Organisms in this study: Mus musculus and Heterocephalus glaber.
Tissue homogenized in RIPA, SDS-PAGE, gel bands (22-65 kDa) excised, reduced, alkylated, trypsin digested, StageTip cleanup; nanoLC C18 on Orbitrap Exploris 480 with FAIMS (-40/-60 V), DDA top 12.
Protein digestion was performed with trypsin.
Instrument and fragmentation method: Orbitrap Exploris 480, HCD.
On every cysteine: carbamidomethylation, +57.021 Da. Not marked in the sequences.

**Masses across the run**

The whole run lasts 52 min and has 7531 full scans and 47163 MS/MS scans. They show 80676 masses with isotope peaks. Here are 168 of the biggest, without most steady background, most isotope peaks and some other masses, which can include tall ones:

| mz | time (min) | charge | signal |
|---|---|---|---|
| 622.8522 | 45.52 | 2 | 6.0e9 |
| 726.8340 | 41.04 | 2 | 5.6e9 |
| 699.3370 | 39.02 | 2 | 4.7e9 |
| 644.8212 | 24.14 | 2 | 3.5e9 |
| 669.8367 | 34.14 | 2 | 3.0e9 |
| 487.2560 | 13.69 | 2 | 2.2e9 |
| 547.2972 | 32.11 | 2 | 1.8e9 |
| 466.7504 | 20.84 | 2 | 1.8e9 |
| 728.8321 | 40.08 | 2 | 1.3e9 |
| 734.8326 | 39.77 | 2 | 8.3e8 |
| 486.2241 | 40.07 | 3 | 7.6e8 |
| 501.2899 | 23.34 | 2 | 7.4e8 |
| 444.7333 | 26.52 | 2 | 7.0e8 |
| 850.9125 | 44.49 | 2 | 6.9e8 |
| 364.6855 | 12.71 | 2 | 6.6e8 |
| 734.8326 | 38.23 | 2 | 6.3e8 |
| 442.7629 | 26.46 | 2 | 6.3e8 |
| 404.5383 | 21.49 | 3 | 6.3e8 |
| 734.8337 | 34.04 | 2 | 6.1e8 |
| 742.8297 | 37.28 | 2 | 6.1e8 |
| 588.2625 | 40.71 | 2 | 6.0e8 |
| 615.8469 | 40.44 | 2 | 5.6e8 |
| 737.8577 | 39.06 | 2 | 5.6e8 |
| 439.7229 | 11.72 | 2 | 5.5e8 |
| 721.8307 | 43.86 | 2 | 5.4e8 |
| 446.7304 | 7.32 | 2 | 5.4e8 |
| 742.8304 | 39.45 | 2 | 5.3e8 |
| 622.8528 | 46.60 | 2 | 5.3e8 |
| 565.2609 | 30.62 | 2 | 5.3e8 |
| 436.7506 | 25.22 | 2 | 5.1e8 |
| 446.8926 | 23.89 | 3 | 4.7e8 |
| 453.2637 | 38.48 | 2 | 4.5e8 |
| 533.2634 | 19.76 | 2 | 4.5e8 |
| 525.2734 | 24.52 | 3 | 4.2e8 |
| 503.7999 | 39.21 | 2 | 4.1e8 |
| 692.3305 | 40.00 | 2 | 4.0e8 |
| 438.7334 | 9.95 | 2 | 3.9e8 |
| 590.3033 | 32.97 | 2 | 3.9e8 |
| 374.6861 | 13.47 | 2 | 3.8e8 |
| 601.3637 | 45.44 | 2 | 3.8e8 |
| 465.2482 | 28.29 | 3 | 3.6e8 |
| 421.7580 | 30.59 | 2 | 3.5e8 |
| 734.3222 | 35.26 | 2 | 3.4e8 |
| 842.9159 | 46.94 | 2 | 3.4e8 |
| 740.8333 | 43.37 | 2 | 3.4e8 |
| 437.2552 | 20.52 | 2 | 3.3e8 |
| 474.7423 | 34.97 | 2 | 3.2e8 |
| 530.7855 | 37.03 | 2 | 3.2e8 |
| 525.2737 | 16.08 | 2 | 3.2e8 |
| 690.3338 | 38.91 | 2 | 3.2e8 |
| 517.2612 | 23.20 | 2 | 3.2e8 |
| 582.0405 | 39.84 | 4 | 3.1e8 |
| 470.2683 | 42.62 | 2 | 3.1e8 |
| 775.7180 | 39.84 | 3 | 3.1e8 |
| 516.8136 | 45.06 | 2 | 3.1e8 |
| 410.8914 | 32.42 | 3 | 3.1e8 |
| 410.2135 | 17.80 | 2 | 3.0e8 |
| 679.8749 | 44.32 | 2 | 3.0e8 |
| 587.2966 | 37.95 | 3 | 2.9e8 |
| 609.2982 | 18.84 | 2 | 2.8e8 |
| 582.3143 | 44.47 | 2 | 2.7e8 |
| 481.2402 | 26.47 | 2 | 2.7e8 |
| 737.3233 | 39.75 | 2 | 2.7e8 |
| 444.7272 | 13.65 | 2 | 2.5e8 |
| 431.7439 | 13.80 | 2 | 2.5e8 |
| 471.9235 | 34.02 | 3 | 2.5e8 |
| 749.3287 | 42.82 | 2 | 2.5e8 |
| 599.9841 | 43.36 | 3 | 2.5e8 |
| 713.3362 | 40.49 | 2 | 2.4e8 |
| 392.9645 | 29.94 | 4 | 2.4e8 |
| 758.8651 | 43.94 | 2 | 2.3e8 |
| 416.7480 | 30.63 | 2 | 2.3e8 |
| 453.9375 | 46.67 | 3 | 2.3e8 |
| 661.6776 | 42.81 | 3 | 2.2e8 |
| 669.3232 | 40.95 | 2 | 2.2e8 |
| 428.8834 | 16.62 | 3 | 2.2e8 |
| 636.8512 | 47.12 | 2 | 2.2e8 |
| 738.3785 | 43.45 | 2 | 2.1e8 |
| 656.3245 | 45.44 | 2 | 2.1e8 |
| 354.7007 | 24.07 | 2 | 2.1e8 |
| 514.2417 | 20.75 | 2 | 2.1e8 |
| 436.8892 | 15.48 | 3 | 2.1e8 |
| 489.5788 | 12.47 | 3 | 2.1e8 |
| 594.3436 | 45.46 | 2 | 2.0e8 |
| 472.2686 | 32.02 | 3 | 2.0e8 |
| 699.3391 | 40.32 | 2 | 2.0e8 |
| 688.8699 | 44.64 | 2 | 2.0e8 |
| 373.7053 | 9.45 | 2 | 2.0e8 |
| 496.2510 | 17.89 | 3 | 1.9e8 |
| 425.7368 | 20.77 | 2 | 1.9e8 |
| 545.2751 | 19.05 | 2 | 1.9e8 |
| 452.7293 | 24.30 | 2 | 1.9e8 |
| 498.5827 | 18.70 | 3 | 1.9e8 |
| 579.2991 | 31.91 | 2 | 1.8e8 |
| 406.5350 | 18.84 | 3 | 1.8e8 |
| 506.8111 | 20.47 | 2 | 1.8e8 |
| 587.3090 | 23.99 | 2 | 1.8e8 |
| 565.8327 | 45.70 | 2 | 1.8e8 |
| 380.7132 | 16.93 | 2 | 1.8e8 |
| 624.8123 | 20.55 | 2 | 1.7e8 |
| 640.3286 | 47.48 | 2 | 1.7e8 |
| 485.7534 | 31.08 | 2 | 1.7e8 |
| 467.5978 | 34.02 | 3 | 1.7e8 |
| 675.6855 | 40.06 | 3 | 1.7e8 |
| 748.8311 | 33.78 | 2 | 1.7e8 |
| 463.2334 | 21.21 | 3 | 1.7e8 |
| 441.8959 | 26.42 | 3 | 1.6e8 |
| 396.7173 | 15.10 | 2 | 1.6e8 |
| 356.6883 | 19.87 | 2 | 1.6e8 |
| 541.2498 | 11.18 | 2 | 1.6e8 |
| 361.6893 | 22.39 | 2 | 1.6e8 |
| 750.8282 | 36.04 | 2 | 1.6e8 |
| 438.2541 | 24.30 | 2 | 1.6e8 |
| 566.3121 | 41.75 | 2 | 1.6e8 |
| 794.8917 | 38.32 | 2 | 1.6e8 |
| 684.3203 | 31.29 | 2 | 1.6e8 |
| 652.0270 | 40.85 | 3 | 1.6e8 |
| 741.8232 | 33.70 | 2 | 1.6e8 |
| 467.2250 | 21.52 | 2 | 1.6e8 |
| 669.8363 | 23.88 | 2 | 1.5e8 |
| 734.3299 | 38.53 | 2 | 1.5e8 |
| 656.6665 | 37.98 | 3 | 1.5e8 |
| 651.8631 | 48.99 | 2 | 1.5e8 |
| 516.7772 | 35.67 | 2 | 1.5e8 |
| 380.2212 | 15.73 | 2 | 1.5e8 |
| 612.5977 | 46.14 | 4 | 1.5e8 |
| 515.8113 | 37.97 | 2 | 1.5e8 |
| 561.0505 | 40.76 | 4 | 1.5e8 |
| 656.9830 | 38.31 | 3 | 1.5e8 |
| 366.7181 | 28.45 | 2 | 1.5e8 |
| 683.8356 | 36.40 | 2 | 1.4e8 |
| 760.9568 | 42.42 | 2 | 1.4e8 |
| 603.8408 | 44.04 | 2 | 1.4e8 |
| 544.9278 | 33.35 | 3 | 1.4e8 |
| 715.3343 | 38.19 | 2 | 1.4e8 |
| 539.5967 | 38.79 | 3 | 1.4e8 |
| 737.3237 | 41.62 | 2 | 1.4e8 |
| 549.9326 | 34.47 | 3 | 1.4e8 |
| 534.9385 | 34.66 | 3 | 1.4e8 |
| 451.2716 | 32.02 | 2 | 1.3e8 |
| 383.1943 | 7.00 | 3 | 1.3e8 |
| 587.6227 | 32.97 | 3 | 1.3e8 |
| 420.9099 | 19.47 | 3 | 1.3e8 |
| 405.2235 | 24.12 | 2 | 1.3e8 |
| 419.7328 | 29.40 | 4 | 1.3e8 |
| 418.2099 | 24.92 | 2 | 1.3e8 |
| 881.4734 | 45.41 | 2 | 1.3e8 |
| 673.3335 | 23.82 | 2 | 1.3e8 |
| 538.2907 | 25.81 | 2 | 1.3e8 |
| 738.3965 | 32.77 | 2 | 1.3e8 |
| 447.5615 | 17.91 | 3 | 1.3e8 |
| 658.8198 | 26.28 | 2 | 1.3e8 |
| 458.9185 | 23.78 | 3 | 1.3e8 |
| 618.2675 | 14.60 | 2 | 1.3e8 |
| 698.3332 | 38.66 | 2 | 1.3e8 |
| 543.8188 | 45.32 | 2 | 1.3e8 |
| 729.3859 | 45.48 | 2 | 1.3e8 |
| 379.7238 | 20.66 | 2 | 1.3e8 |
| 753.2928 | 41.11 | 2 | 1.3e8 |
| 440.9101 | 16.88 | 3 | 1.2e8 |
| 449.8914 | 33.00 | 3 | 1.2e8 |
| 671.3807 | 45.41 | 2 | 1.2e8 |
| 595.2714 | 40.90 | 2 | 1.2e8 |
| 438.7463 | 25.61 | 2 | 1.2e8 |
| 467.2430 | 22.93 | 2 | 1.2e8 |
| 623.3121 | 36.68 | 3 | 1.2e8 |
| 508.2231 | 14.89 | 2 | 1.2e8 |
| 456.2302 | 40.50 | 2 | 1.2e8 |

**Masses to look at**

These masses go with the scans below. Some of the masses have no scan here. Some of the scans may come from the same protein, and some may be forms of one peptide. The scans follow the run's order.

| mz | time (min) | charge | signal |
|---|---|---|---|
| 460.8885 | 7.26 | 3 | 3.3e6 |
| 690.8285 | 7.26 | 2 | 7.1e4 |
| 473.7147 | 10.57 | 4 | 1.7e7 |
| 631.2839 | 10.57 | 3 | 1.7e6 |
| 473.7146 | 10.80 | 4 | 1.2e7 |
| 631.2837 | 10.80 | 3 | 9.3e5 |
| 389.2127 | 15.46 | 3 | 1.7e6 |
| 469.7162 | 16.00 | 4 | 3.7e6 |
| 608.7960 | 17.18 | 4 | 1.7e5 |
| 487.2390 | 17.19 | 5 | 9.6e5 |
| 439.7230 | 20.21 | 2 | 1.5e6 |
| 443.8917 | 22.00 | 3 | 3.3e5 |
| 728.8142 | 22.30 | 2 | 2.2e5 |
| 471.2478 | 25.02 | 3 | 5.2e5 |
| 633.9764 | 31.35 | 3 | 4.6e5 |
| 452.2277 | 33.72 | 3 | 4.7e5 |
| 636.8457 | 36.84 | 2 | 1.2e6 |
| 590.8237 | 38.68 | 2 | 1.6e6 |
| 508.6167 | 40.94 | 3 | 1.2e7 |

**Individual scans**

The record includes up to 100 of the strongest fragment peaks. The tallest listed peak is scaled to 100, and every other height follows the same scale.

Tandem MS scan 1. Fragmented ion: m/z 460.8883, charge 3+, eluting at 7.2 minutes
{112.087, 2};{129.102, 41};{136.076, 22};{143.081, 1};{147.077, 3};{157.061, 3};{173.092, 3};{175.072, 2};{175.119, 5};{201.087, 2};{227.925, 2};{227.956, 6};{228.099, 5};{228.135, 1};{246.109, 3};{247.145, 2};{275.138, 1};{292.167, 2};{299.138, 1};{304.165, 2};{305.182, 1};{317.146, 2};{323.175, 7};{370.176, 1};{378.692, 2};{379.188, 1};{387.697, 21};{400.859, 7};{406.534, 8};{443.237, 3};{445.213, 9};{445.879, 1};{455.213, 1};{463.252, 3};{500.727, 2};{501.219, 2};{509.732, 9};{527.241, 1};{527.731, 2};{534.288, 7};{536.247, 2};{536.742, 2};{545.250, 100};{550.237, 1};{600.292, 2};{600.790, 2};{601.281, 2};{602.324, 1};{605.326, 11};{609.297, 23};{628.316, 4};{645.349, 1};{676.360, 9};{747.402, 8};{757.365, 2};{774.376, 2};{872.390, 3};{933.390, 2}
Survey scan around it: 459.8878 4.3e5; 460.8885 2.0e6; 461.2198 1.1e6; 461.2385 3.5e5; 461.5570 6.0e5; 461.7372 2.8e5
Annotation:
  175.119 y1 +R
  304.165 y2 +E
  645.349 y5 +GQR
  323.175 y5++
  387.697 y6++ +E
  445.213 y7++ +D
  509.732 y8++ +E
  545.250 y9++ +A
  609.297 y10++ +K
  406.534 y10+++
  292.167 b2 +YK
  443.237 y3-NH3
  628.316 y5-NH3
  757.365 y6-NH3
  378.692 y6-H2O++
  379.188 y6-NH3++
  872.390 y7-NH3
  500.727 y8-H2O++
  501.219 y8-NH3++
  536.247 y9-H2O++
  536.742 y9-NH3++
  600.292 y10-H2O++
  600.790 y10-NH3++
  275.138 b2-NH3
  455.213 precursor-NH3+++
  173.092 internal-AE-CO
  201.087 internal-AE
  112.087 imm R-NH3
  136.076 imm Y
Top candidate: YKAEDEGQRER
Assignment confidence: 0.99
Protein: Heat shock 70 kDa protein 1B (LOC101700637, A0AAX6PA99, Heterocephalus glaber)

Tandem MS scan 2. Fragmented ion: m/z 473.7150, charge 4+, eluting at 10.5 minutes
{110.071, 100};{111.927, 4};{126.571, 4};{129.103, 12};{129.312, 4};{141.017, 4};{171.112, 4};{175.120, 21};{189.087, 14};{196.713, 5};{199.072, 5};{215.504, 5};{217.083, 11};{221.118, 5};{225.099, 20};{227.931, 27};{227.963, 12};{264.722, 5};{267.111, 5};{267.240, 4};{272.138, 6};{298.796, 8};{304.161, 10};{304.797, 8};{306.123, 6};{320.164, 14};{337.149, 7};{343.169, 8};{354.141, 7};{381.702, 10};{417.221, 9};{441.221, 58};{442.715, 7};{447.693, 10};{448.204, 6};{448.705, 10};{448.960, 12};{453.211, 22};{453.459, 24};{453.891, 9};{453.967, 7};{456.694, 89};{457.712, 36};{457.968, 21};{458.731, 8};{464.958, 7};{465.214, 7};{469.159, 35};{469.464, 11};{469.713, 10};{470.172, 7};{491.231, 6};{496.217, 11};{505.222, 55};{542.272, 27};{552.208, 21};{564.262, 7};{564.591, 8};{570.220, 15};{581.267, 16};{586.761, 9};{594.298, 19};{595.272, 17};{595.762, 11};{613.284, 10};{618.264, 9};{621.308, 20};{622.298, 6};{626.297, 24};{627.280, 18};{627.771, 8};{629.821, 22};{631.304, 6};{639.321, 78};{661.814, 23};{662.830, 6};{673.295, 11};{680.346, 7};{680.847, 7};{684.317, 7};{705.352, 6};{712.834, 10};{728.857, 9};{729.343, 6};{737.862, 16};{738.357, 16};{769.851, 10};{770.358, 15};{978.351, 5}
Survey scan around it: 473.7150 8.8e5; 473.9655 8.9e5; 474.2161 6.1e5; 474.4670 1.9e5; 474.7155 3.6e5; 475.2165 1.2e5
Annotation:
  175.120 y1 +R
  304.161 y2 +E
  441.221 y3 +H
  221.118 y3++
  542.272 y4 +T
  639.321 y5 +P
  320.164 y5++
  626.297 y10++
  661.814 y11++ +A
  769.851 y13++ +DT
  225.099 b2 +HS
  354.141 b3 +E
  570.220 b5 +DT
  456.694 b8++ +ADR
  304.797 b8+++
  505.222 b9++ +P
  337.149 b9+++
  621.308 y5-H2O
  622.298 y5-NH3
  594.298 y10-CH4SO++
  629.821 y11-CH4SO++
  552.208 b5-H2O
  447.693 b8-H2O++
  496.217 b9-H2O++
  618.264 b11-H2O++
  457.712 precursor-CH4SO++++
  469.464 precursor-NH3++++
  189.087 internal-SE-CO
  199.072 internal-SE-H2O
  217.083 internal-SE
  267.111 internal-HE
  110.071 imm H
  469.713 precursor-NH3++++ M+1
  770.358 y13++ M+1
Top candidate: HSEDTADRPPM(ox)PTHER
Assignment confidence: 0.99
Protein: Cytochrome P450 (LOC101722406, A0AAX6P7K3, Heterocephalus glaber)

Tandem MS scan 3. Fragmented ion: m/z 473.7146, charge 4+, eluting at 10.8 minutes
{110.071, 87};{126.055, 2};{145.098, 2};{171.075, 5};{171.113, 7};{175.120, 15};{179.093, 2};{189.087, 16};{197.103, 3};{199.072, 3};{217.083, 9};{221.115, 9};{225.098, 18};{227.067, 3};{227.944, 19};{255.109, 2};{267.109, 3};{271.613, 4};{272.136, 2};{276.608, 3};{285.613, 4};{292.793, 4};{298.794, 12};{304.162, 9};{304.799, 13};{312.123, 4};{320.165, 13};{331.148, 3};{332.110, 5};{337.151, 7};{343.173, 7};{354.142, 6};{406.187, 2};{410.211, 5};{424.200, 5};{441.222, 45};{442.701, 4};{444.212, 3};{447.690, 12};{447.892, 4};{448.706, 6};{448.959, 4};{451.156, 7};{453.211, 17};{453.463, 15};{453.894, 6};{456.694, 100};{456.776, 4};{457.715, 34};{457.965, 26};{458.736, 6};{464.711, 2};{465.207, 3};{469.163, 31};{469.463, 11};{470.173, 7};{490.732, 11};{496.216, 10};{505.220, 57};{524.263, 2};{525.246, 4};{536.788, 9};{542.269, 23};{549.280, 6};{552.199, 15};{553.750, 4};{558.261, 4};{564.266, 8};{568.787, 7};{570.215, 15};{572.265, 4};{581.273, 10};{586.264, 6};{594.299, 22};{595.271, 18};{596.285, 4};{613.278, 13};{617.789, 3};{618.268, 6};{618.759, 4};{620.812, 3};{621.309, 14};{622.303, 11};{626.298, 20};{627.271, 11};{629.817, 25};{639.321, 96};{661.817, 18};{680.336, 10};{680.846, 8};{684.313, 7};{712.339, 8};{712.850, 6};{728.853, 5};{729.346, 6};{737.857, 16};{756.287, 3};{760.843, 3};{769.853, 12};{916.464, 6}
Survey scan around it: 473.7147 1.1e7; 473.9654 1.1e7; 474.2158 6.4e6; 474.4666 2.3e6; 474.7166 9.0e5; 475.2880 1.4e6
The same precursor as scan 2 and at about the same time. The peaks in common include scan 2's y3, y3++, y4, y5, y5++, y10++, y11++ and y13++.
Annotation:
  175.120 y1 +R
  304.162 y2 +E
  441.222 y3 +H
  221.115 y3++
  542.269 y4 +T
  639.321 y5 +P
  320.165 y5++
  490.732 y8++ +PPM(ox)
  568.787 y9++ +R
  626.298 y10++ +D
  661.817 y11++ +A
  712.339 y12++ +T
  769.853 y13++ +D
  225.098 b2 +HS
  354.142 b3 +E
  469.163 b4 +D
  570.215 b5 +T
  285.613 b5++
  756.287 b7 +AD
  456.694 b8++ +R
  304.799 b8+++
  505.220 b9++ +P
  337.151 b9+++
  553.750 b10++ +P
  627.271 b11++ +M(ox)
  424.200 y3-NH3
  524.263 y4-H2O
  525.246 y4-NH3
  621.309 y5-H2O
  622.303 y5-NH3
  916.464 y8-CH4SO
  458.736 y8-CH4SO++
  536.788 y9-CH4SO++
  594.299 y10-CH4SO++
  617.789 y10-NH3++
  629.817 y11-CH4SO++
  737.857 y13-CH4SO++
  760.843 y13-H2O++
  451.156 b4-H2O
  552.199 b5-H2O
  276.608 b5-H2O++
  312.123 b6-H2O++
  447.690 b8-H2O++
  496.216 b9-H2O++
  618.268 b11-H2O++
  618.759 b11-NH3++
  197.103 a2
  457.715 precursor-CH4SO++++
  469.463 precursor-NH3++++
  189.087 internal-SE-CO
  199.072 internal-SE-H2O
  217.083 internal-SE
  267.109 internal-HE
  272.136 internal-DR
  332.110 internal-SED
  343.173 internal-ADR
  465.207 internal-PTHE
  110.071 imm H
  457.965 precursor-CH4SO++++ M+1
Top candidate: HSEDTADRPPM(ox)PTHER
Assignment confidence: 0.99
Protein: Cytochrome P450 (LOC101722406, A0AAX6P7K3, Heterocephalus glaber)

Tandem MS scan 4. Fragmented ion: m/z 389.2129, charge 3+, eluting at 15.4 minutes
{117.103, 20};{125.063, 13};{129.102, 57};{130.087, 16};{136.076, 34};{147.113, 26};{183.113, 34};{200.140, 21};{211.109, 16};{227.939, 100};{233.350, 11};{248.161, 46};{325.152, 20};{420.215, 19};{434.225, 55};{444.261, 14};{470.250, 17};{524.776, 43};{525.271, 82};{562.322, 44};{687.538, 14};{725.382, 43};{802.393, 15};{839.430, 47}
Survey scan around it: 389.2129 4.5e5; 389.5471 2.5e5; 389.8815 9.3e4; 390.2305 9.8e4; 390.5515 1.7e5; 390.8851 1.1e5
Annotation:
  147.113 y1 +K
  248.161 y2 +T
  434.225 y4 +GE
  562.322 y5 +K
  725.382 y6 +Y
  839.430 y7 +N
  420.215 y7++
  129.102 y1-H2O
  130.087 y1-NH3
  524.776 y9-H2O++
  525.271 y9-NH3++
  211.109 b2-NH3
  200.140 a2
  136.076 imm Y
Top candidate: VQVNYKGETK
Assignment confidence: 0.99
Protein: Heat shock 70 kDa protein 1B (LOC101700637, A0AAX6PA99, Heterocephalus glaber)

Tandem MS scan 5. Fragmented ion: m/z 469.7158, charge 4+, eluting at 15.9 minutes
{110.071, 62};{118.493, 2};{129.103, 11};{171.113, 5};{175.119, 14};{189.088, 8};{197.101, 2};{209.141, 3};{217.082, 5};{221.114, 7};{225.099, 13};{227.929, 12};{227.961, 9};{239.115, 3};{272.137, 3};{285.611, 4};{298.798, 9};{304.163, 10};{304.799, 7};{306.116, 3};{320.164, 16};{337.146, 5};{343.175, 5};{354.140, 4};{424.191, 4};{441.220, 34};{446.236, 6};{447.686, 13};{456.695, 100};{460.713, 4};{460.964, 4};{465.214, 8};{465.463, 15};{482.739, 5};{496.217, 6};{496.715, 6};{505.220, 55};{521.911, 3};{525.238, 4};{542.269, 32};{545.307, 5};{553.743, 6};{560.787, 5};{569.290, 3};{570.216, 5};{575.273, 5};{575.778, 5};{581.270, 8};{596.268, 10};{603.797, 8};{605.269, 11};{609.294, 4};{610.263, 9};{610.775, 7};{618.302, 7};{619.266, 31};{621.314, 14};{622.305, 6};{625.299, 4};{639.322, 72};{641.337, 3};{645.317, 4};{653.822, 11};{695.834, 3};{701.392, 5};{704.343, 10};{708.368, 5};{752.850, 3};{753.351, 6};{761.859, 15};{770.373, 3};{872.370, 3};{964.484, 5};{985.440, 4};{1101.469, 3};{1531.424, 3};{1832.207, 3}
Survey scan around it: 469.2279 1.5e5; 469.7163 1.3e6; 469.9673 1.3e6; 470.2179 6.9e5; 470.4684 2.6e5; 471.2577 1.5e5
Against scan 3, this peptide measures about 16.00 Da lighter. The peaks in common include scan 3's b10++, y1, y2, y3, y3++, y4, y5 and y5++. Shifted by that mass, divided by the ion's charge: that scan's b11++ to 619.266, y8++ to 482.739, y9++ to 560.787, y10++ to 618.302, y11++ to 653.822.
Annotation:
  175.119 y1 +R
  304.163 y2 +E
  441.220 y3 +H
  221.114 y3++
  542.269 y4 +T
  639.322 y5 +P
  320.164 y5++
  482.739 y8++ +PPM
  560.787 y9++ +R
  618.302 y10++ +D
  653.822 y11++ +A
  704.343 y12++ +T
  761.859 y13++ +D
  225.099 b2 +HS
  354.140 b3 +E
  570.216 b5 +DT
  285.611 b5++
  456.695 b8++ +ADR
  304.799 b8+++
  505.220 b9++ +P
  337.146 b9+++
  553.743 b10++ +P
  619.266 b11++ +M
  424.191 y3-NH3
  525.238 y4-NH3
  621.314 y5-H2O
  609.294 y10-H2O++
  695.834 y12-NH3++
  752.850 y13-H2O++
  753.351 y13-NH3++
  447.686 b8-H2O++
  496.217 b9-H2O++
  610.263 b11-H2O++
  197.101 a2
  465.214 precursor-H2O++++
  465.463 precursor-NH3++++
  189.088 internal-SE-CO
  217.082 internal-SE
  239.115 internal-TH
  272.137 internal-DR
  343.175 internal-ADR
  110.071 imm H
  496.715 b9-H2O++ M+1
Top candidate: HSEDTADRPPMPTHER
Assignment confidence: 0.99
Protein: Cytochrome P450 (LOC101722406, A0AAX6P7K3, Heterocephalus glaber)

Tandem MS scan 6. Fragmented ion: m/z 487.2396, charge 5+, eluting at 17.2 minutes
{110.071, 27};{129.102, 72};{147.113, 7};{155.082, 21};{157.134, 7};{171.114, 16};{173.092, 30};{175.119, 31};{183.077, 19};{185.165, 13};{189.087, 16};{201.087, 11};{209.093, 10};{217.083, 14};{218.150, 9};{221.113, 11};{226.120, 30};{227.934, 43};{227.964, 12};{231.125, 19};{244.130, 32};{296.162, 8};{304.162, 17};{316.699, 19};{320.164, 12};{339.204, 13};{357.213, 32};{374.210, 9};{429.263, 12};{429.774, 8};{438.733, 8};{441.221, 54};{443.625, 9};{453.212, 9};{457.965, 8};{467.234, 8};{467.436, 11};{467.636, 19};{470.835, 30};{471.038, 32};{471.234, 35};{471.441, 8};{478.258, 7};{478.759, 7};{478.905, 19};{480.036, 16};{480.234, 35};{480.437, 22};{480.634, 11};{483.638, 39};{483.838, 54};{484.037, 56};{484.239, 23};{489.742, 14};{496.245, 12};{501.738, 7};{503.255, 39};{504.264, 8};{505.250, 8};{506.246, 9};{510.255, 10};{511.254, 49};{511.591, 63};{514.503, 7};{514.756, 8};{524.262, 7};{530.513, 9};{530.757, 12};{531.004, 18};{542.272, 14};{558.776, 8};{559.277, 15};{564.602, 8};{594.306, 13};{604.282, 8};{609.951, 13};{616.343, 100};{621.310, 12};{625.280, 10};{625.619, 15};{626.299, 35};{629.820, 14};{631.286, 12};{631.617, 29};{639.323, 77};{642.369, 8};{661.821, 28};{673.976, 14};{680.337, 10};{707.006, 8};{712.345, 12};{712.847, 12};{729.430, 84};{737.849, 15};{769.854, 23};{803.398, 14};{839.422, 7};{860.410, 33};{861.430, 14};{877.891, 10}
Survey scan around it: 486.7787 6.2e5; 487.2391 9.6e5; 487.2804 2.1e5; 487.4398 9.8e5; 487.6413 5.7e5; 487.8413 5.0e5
Against scan 2, this peptide measures about 540.33 Da heavier. The peaks in common include that scan's y3, y3++, y4, y5, y5++, y10++, y11++ and y13++.
Annotation:
  175.119 y1 +R
  304.162 y2 +E
  441.221 y3 +H
  221.113 y3++
  542.272 y4 +T
  639.323 y5 +P
  320.164 y5++
  626.299 y10++
  661.821 y11++ +A
  712.345 y12++ +T
  769.854 y13++ +D
  877.891 y15++ +SE
  631.286 y16+++ +H
  673.976 y17+++ +K
  707.006 y18+++ +V
  201.087 b2 +EA
  505.250 b9++
  524.262 y4-H2O
  621.310 y5-H2O
  629.820 y11-CH4SO++
  183.077 b2-H2O
  296.162 b3-H2O
  374.210 b7-H2O++
  438.733 b8-H2O++
  496.245 b9-H2O++
  173.092 a2
  483.638 precursor-H2O^5
  483.838 precursor-NH3^5
  110.071 imm H
  484.037 precursor-NH3^5 M+1
  484.239 precursor-NH3^5 M+2
  712.847 y12++ M+1
Top candidate: EALVKHSEDTADRPPM(ox)PTHER
Assignment confidence: 0.99
Protein: Cytochrome P450 (LOC101722406, A0AAX6P7K3, Heterocephalus glaber)

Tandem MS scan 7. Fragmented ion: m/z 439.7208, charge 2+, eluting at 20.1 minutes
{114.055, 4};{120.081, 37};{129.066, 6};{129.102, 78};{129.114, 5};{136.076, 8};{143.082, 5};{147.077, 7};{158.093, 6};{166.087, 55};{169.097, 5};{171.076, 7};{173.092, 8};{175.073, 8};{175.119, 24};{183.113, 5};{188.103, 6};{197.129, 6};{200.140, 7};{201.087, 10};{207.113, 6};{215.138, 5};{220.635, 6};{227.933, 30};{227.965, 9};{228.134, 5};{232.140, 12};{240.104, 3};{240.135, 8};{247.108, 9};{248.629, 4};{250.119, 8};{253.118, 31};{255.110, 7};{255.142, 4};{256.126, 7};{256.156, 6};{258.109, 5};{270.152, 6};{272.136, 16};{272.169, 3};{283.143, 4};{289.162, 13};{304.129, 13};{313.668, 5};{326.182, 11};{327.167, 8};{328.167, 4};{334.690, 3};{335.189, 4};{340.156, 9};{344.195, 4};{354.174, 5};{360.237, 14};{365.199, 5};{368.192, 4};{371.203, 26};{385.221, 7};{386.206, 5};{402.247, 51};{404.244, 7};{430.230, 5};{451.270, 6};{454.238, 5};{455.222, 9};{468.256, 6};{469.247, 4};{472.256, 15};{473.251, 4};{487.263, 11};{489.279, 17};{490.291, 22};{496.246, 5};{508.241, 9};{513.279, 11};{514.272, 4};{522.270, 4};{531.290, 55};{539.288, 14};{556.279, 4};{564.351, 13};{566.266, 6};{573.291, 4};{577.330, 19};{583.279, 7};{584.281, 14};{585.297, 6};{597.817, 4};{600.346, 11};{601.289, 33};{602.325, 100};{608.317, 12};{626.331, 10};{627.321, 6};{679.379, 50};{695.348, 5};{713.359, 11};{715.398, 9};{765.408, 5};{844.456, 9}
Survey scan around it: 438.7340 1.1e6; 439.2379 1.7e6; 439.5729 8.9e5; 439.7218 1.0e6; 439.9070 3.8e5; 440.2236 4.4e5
Annotation:
  166.087 y1 +F
  253.118 y2 +S
  340.156 y3 +S
  508.241 y5 +PA
  200.140 b2 +AK
  371.203 b4 +GN
  468.256 b5 +P
  539.288 b6 +A
  270.152 b6++
  626.331 b7 +S
  313.668 b7++
  713.359 b8 +S
  183.113 b2-NH3
  240.135 b3-NH3
  354.174 b4-NH3
  522.270 b6-NH3
  608.317 b7-H2O
  695.348 b8-H2O
  283.143 internal-NPA
  120.081 imm F
Top candidate: AKGNPASSF
Assignment confidence: 0.98
Protein: Cytochrome P450 (LOC101722406, A0AAX6P7K3, Heterocephalus glaber)

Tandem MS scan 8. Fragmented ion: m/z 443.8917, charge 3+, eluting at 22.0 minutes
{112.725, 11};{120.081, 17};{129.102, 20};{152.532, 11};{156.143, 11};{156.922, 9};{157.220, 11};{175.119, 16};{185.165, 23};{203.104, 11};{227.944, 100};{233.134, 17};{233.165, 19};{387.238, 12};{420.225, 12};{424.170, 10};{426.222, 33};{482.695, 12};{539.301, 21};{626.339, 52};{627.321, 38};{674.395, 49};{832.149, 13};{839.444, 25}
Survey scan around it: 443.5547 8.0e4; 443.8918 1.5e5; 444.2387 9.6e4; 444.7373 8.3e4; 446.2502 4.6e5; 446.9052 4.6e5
Annotation:
  175.119 y1 +R
  426.222 y3 +NH
  539.301 y4 +I
  626.339 y5 +S
  839.444 y8 +GGV
  420.225 y8++
  233.134 a2
Top candidate: M(ox)ITEGGVSINHR
Assignment confidence: 0.90
Protein: Tyrosine--tRNA ligase, mitochondrial (Yars2, Q8BYL4, Mus musculus)

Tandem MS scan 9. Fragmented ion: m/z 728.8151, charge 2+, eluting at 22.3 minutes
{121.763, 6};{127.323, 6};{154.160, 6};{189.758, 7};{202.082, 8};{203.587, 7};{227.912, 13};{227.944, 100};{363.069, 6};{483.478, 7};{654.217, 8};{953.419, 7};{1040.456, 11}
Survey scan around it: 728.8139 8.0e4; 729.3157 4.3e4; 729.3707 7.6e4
Annotation:
  953.419 y7
  1040.456 y8 +S
  202.082 b2 +NS
Top candidate: NSSQSEEDYIER
Assignment confidence: 0.90
Protein: BCL2/adenovirus E1B 19 kDa protein-interacting protein 3 (Bnip3, A0AAX6NWV0, Heterocephalus glaber)

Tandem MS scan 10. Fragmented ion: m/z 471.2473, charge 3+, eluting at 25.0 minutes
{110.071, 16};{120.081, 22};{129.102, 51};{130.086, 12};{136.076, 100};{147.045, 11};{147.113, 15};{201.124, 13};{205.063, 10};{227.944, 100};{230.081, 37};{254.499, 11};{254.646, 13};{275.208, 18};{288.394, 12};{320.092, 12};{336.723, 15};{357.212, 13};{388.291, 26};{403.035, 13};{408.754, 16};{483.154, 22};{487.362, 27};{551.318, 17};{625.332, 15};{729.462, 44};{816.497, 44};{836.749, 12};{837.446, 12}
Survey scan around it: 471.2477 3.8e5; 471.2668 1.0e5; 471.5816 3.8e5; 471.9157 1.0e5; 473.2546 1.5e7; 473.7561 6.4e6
Annotation:
  147.113 y1 +K
  275.208 y2 +K
  388.291 y3 +L
  487.362 y4 +V
  336.723 y6++ +GQ
  729.462 y7 +G
  816.497 y8 +S
  408.754 y8++
  551.318 y11++ +GDL
  483.154 b4
  129.102 y1-H2O
  130.086 y1-NH3
  201.124 internal-LS
  205.063 internal-M(ox)G
  320.092 internal-M(ox)GD
  136.076 imm Y
Top candidate: YM(ox)GDLSGGQVLKK
Assignment confidence: 0.99
Protein: Heme oxygenase 2 (Hmox2, O70252, Mus musculus)

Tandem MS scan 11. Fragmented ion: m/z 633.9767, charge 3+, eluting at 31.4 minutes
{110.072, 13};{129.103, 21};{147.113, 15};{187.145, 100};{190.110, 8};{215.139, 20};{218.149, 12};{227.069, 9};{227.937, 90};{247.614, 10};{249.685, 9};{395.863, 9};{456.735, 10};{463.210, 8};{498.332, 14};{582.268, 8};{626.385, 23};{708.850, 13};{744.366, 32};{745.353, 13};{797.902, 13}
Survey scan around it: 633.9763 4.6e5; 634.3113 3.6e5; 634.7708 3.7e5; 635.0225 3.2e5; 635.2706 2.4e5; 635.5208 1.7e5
Annotation: none
Top candidate: no reliable match

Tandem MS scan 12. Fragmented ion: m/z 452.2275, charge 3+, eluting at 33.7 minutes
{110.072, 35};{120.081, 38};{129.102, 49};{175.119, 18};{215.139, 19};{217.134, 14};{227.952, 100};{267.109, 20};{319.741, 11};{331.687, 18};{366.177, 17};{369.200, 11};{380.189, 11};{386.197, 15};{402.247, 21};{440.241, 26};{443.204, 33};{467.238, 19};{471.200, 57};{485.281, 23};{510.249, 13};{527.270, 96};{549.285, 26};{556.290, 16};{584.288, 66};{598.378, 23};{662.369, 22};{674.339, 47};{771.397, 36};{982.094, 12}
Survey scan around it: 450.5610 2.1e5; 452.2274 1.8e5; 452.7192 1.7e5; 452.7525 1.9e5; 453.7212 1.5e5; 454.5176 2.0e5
Annotation:
  175.119 y1 +R
  369.200 y3 +GH
  440.241 y4 +A
  527.270 y5 +S
  674.339 y6 +F
  771.397 y7 +P
  386.197 y7++
  267.109 b2 +HE
  471.200 b4 +GF
  584.288 b5 +I
  443.204 a4
  556.290 a5
  110.072 imm H
  120.081 imm F
Top candidate: HEGFIPFSAGHR
Assignment confidence: 0.99
Protein: Cytochrome P450 (LOC101722406, A0AAX6P7K3, Heterocephalus glaber)

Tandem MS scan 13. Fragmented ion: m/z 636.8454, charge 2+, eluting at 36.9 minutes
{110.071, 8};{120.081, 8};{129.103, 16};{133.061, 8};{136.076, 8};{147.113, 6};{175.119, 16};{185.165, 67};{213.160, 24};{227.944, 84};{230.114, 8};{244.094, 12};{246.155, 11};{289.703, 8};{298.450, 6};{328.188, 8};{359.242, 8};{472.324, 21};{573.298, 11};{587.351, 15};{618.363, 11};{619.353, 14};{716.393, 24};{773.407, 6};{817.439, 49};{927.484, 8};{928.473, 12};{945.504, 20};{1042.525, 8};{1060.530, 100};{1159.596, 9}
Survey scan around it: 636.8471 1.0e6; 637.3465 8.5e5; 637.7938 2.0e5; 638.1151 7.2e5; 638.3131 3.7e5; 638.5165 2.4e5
Annotation: none
Top candidate: no reliable match

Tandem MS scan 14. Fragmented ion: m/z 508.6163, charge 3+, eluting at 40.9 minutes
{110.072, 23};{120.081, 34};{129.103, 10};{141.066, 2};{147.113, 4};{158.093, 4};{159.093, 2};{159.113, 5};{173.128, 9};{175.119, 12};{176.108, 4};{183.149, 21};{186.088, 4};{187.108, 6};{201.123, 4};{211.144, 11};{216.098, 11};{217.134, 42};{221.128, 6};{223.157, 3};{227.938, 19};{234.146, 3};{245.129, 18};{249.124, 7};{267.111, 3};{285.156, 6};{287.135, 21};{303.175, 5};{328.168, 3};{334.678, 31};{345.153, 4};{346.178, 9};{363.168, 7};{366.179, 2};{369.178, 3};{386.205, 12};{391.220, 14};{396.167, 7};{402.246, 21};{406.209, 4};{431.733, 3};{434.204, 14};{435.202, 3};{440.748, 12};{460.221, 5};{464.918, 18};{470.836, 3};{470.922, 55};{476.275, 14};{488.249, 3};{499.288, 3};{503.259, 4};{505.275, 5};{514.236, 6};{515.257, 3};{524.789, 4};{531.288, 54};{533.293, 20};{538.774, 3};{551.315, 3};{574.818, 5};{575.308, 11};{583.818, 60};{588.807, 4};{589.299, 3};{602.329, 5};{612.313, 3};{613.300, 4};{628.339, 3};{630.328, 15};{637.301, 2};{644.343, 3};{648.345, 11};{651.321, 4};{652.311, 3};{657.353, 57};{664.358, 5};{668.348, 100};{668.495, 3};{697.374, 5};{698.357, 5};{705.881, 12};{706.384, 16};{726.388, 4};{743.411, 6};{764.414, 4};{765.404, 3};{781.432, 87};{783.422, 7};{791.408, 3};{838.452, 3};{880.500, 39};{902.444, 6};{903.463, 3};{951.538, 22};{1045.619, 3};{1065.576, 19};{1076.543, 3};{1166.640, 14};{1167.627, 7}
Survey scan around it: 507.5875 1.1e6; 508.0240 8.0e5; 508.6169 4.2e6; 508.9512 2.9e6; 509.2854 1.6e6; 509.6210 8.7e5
Annotation:
  175.119 y1 +R
  303.175 y2 +Q
  402.246 y3 +V
  531.288 y4 +E
  668.348 y5 +H
  334.678 y5++
  781.432 y6 +I
  391.220 y6++
  880.500 y7 +V
  951.538 y8 +A
  476.275 y8++
  1065.576 y9 +N
  533.293 y9++
  1166.640 y10 +T
  583.818 y10++
  657.353 y11++ +F
  705.881 y12++ +P
  470.922 y12+++
  211.144 b2 +LP
  644.343 b6
  743.411 b7 +V
  158.093 y1-NH3
  651.321 y5-NH3
  764.414 y6-NH3
  574.818 y10-H2O++
  575.308 y10-NH3++
  648.345 y11-H2O++
  697.374 y12-NH3++
  726.388 b7-NH3
  602.329 b11-H2O++
  183.149 a2
  186.088 internal-NA
  216.098 internal-TN
  217.134 internal-PF-CO
  221.128 internal-FT-CO
  245.129 internal-PF
  249.124 internal-FT
  267.111 internal-HE
  285.156 internal-NAV
  287.135 internal-TNA
  328.168 internal-PFT-H2O
  345.153 internal-FTN-H2O
  346.178 internal-PFT
  363.168 internal-FTN
  366.179 internal-HEV
  386.205 internal-TNAV
  434.204 internal-FTNA
  460.221 internal-PFTN
  630.328 internal-PFTNAV
  110.072 imm H
  120.081 imm F
  706.384 y12++ M+1
Top candidate: LPFTNAVIHEVQR
Assignment confidence: 0.99
Protein: Cytochrome P450 (LOC101722406, A0AAX6P7K3, Heterocephalus glaber)

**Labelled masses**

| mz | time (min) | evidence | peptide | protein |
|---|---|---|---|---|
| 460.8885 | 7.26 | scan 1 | YKAEDEGQRER | Heat shock 70 kDa protein 1B (A0AAX6PA99) |
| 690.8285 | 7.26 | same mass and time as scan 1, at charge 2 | YKAEDEGQRER | Heat shock 70 kDa protein 1B (A0AAX6PA99) |
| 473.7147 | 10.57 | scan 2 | HSEDTADRPPM(ox)PTHER | Cytochrome P450 (A0AAX6P7K3) |
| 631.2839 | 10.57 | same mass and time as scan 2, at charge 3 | HSEDTADRPPM(ox)PTHER | Cytochrome P450 (A0AAX6P7K3) |
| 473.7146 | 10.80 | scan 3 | HSEDTADRPPM(ox)PTHER | Cytochrome P450 (A0AAX6P7K3) |
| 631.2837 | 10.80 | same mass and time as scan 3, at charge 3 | HSEDTADRPPM(ox)PTHER | Cytochrome P450 (A0AAX6P7K3) |
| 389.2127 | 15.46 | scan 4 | VQVNYKGETK | Heat shock 70 kDa protein 1B (A0AAX6PA99) |
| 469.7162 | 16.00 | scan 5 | HSEDTADRPPMPTHER | Cytochrome P450 (A0AAX6P7K3) |
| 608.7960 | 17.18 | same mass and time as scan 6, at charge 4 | EALVKHSEDTADRPPM(ox)PTHER | Cytochrome P450 (A0AAX6P7K3) |
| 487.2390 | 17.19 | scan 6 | EALVKHSEDTADRPPM(ox)PTHER | Cytochrome P450 (A0AAX6P7K3) |
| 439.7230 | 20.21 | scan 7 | AKGNPASSF | Cytochrome P450 (A0AAX6P7K3) |
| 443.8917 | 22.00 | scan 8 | M(ox)ITEGGVSINHR | Yars2 |
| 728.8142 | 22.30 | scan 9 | NSSQSEEDYIER | Bnip3 |
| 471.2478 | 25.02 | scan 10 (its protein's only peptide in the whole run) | YM(ox)GDLSGGQVLKK | Hmox2 (rests on one peptide) |
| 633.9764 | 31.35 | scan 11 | unlabelled | - |
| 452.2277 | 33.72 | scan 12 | HEGFIPFSAGHR | Cytochrome P450 (A0AAX6P7K3) |
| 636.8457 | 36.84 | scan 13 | unlabelled | - |
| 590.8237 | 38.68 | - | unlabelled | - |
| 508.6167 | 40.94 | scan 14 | LPFTNAVIHEVQR | Cytochrome P450 (A0AAX6P7K3) |

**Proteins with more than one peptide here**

- Scans 1 and 4: 2 peptides of Heat shock 70 kDa protein 1B (LOC101700637, A0AAX6PA99, Heterocephalus glaber). These scans cover residues 103-112 and 525-535 of its 641 residues.
- Scans 2, 3, 5, 6, 7, 12 and 14: 5 peptides of Cytochrome P450 (LOC101722406, A0AAX6P7K3, Heterocephalus glaber). These scans cover residues 92-112, 285-293, 356-368 and 433-444 of its 500 residues.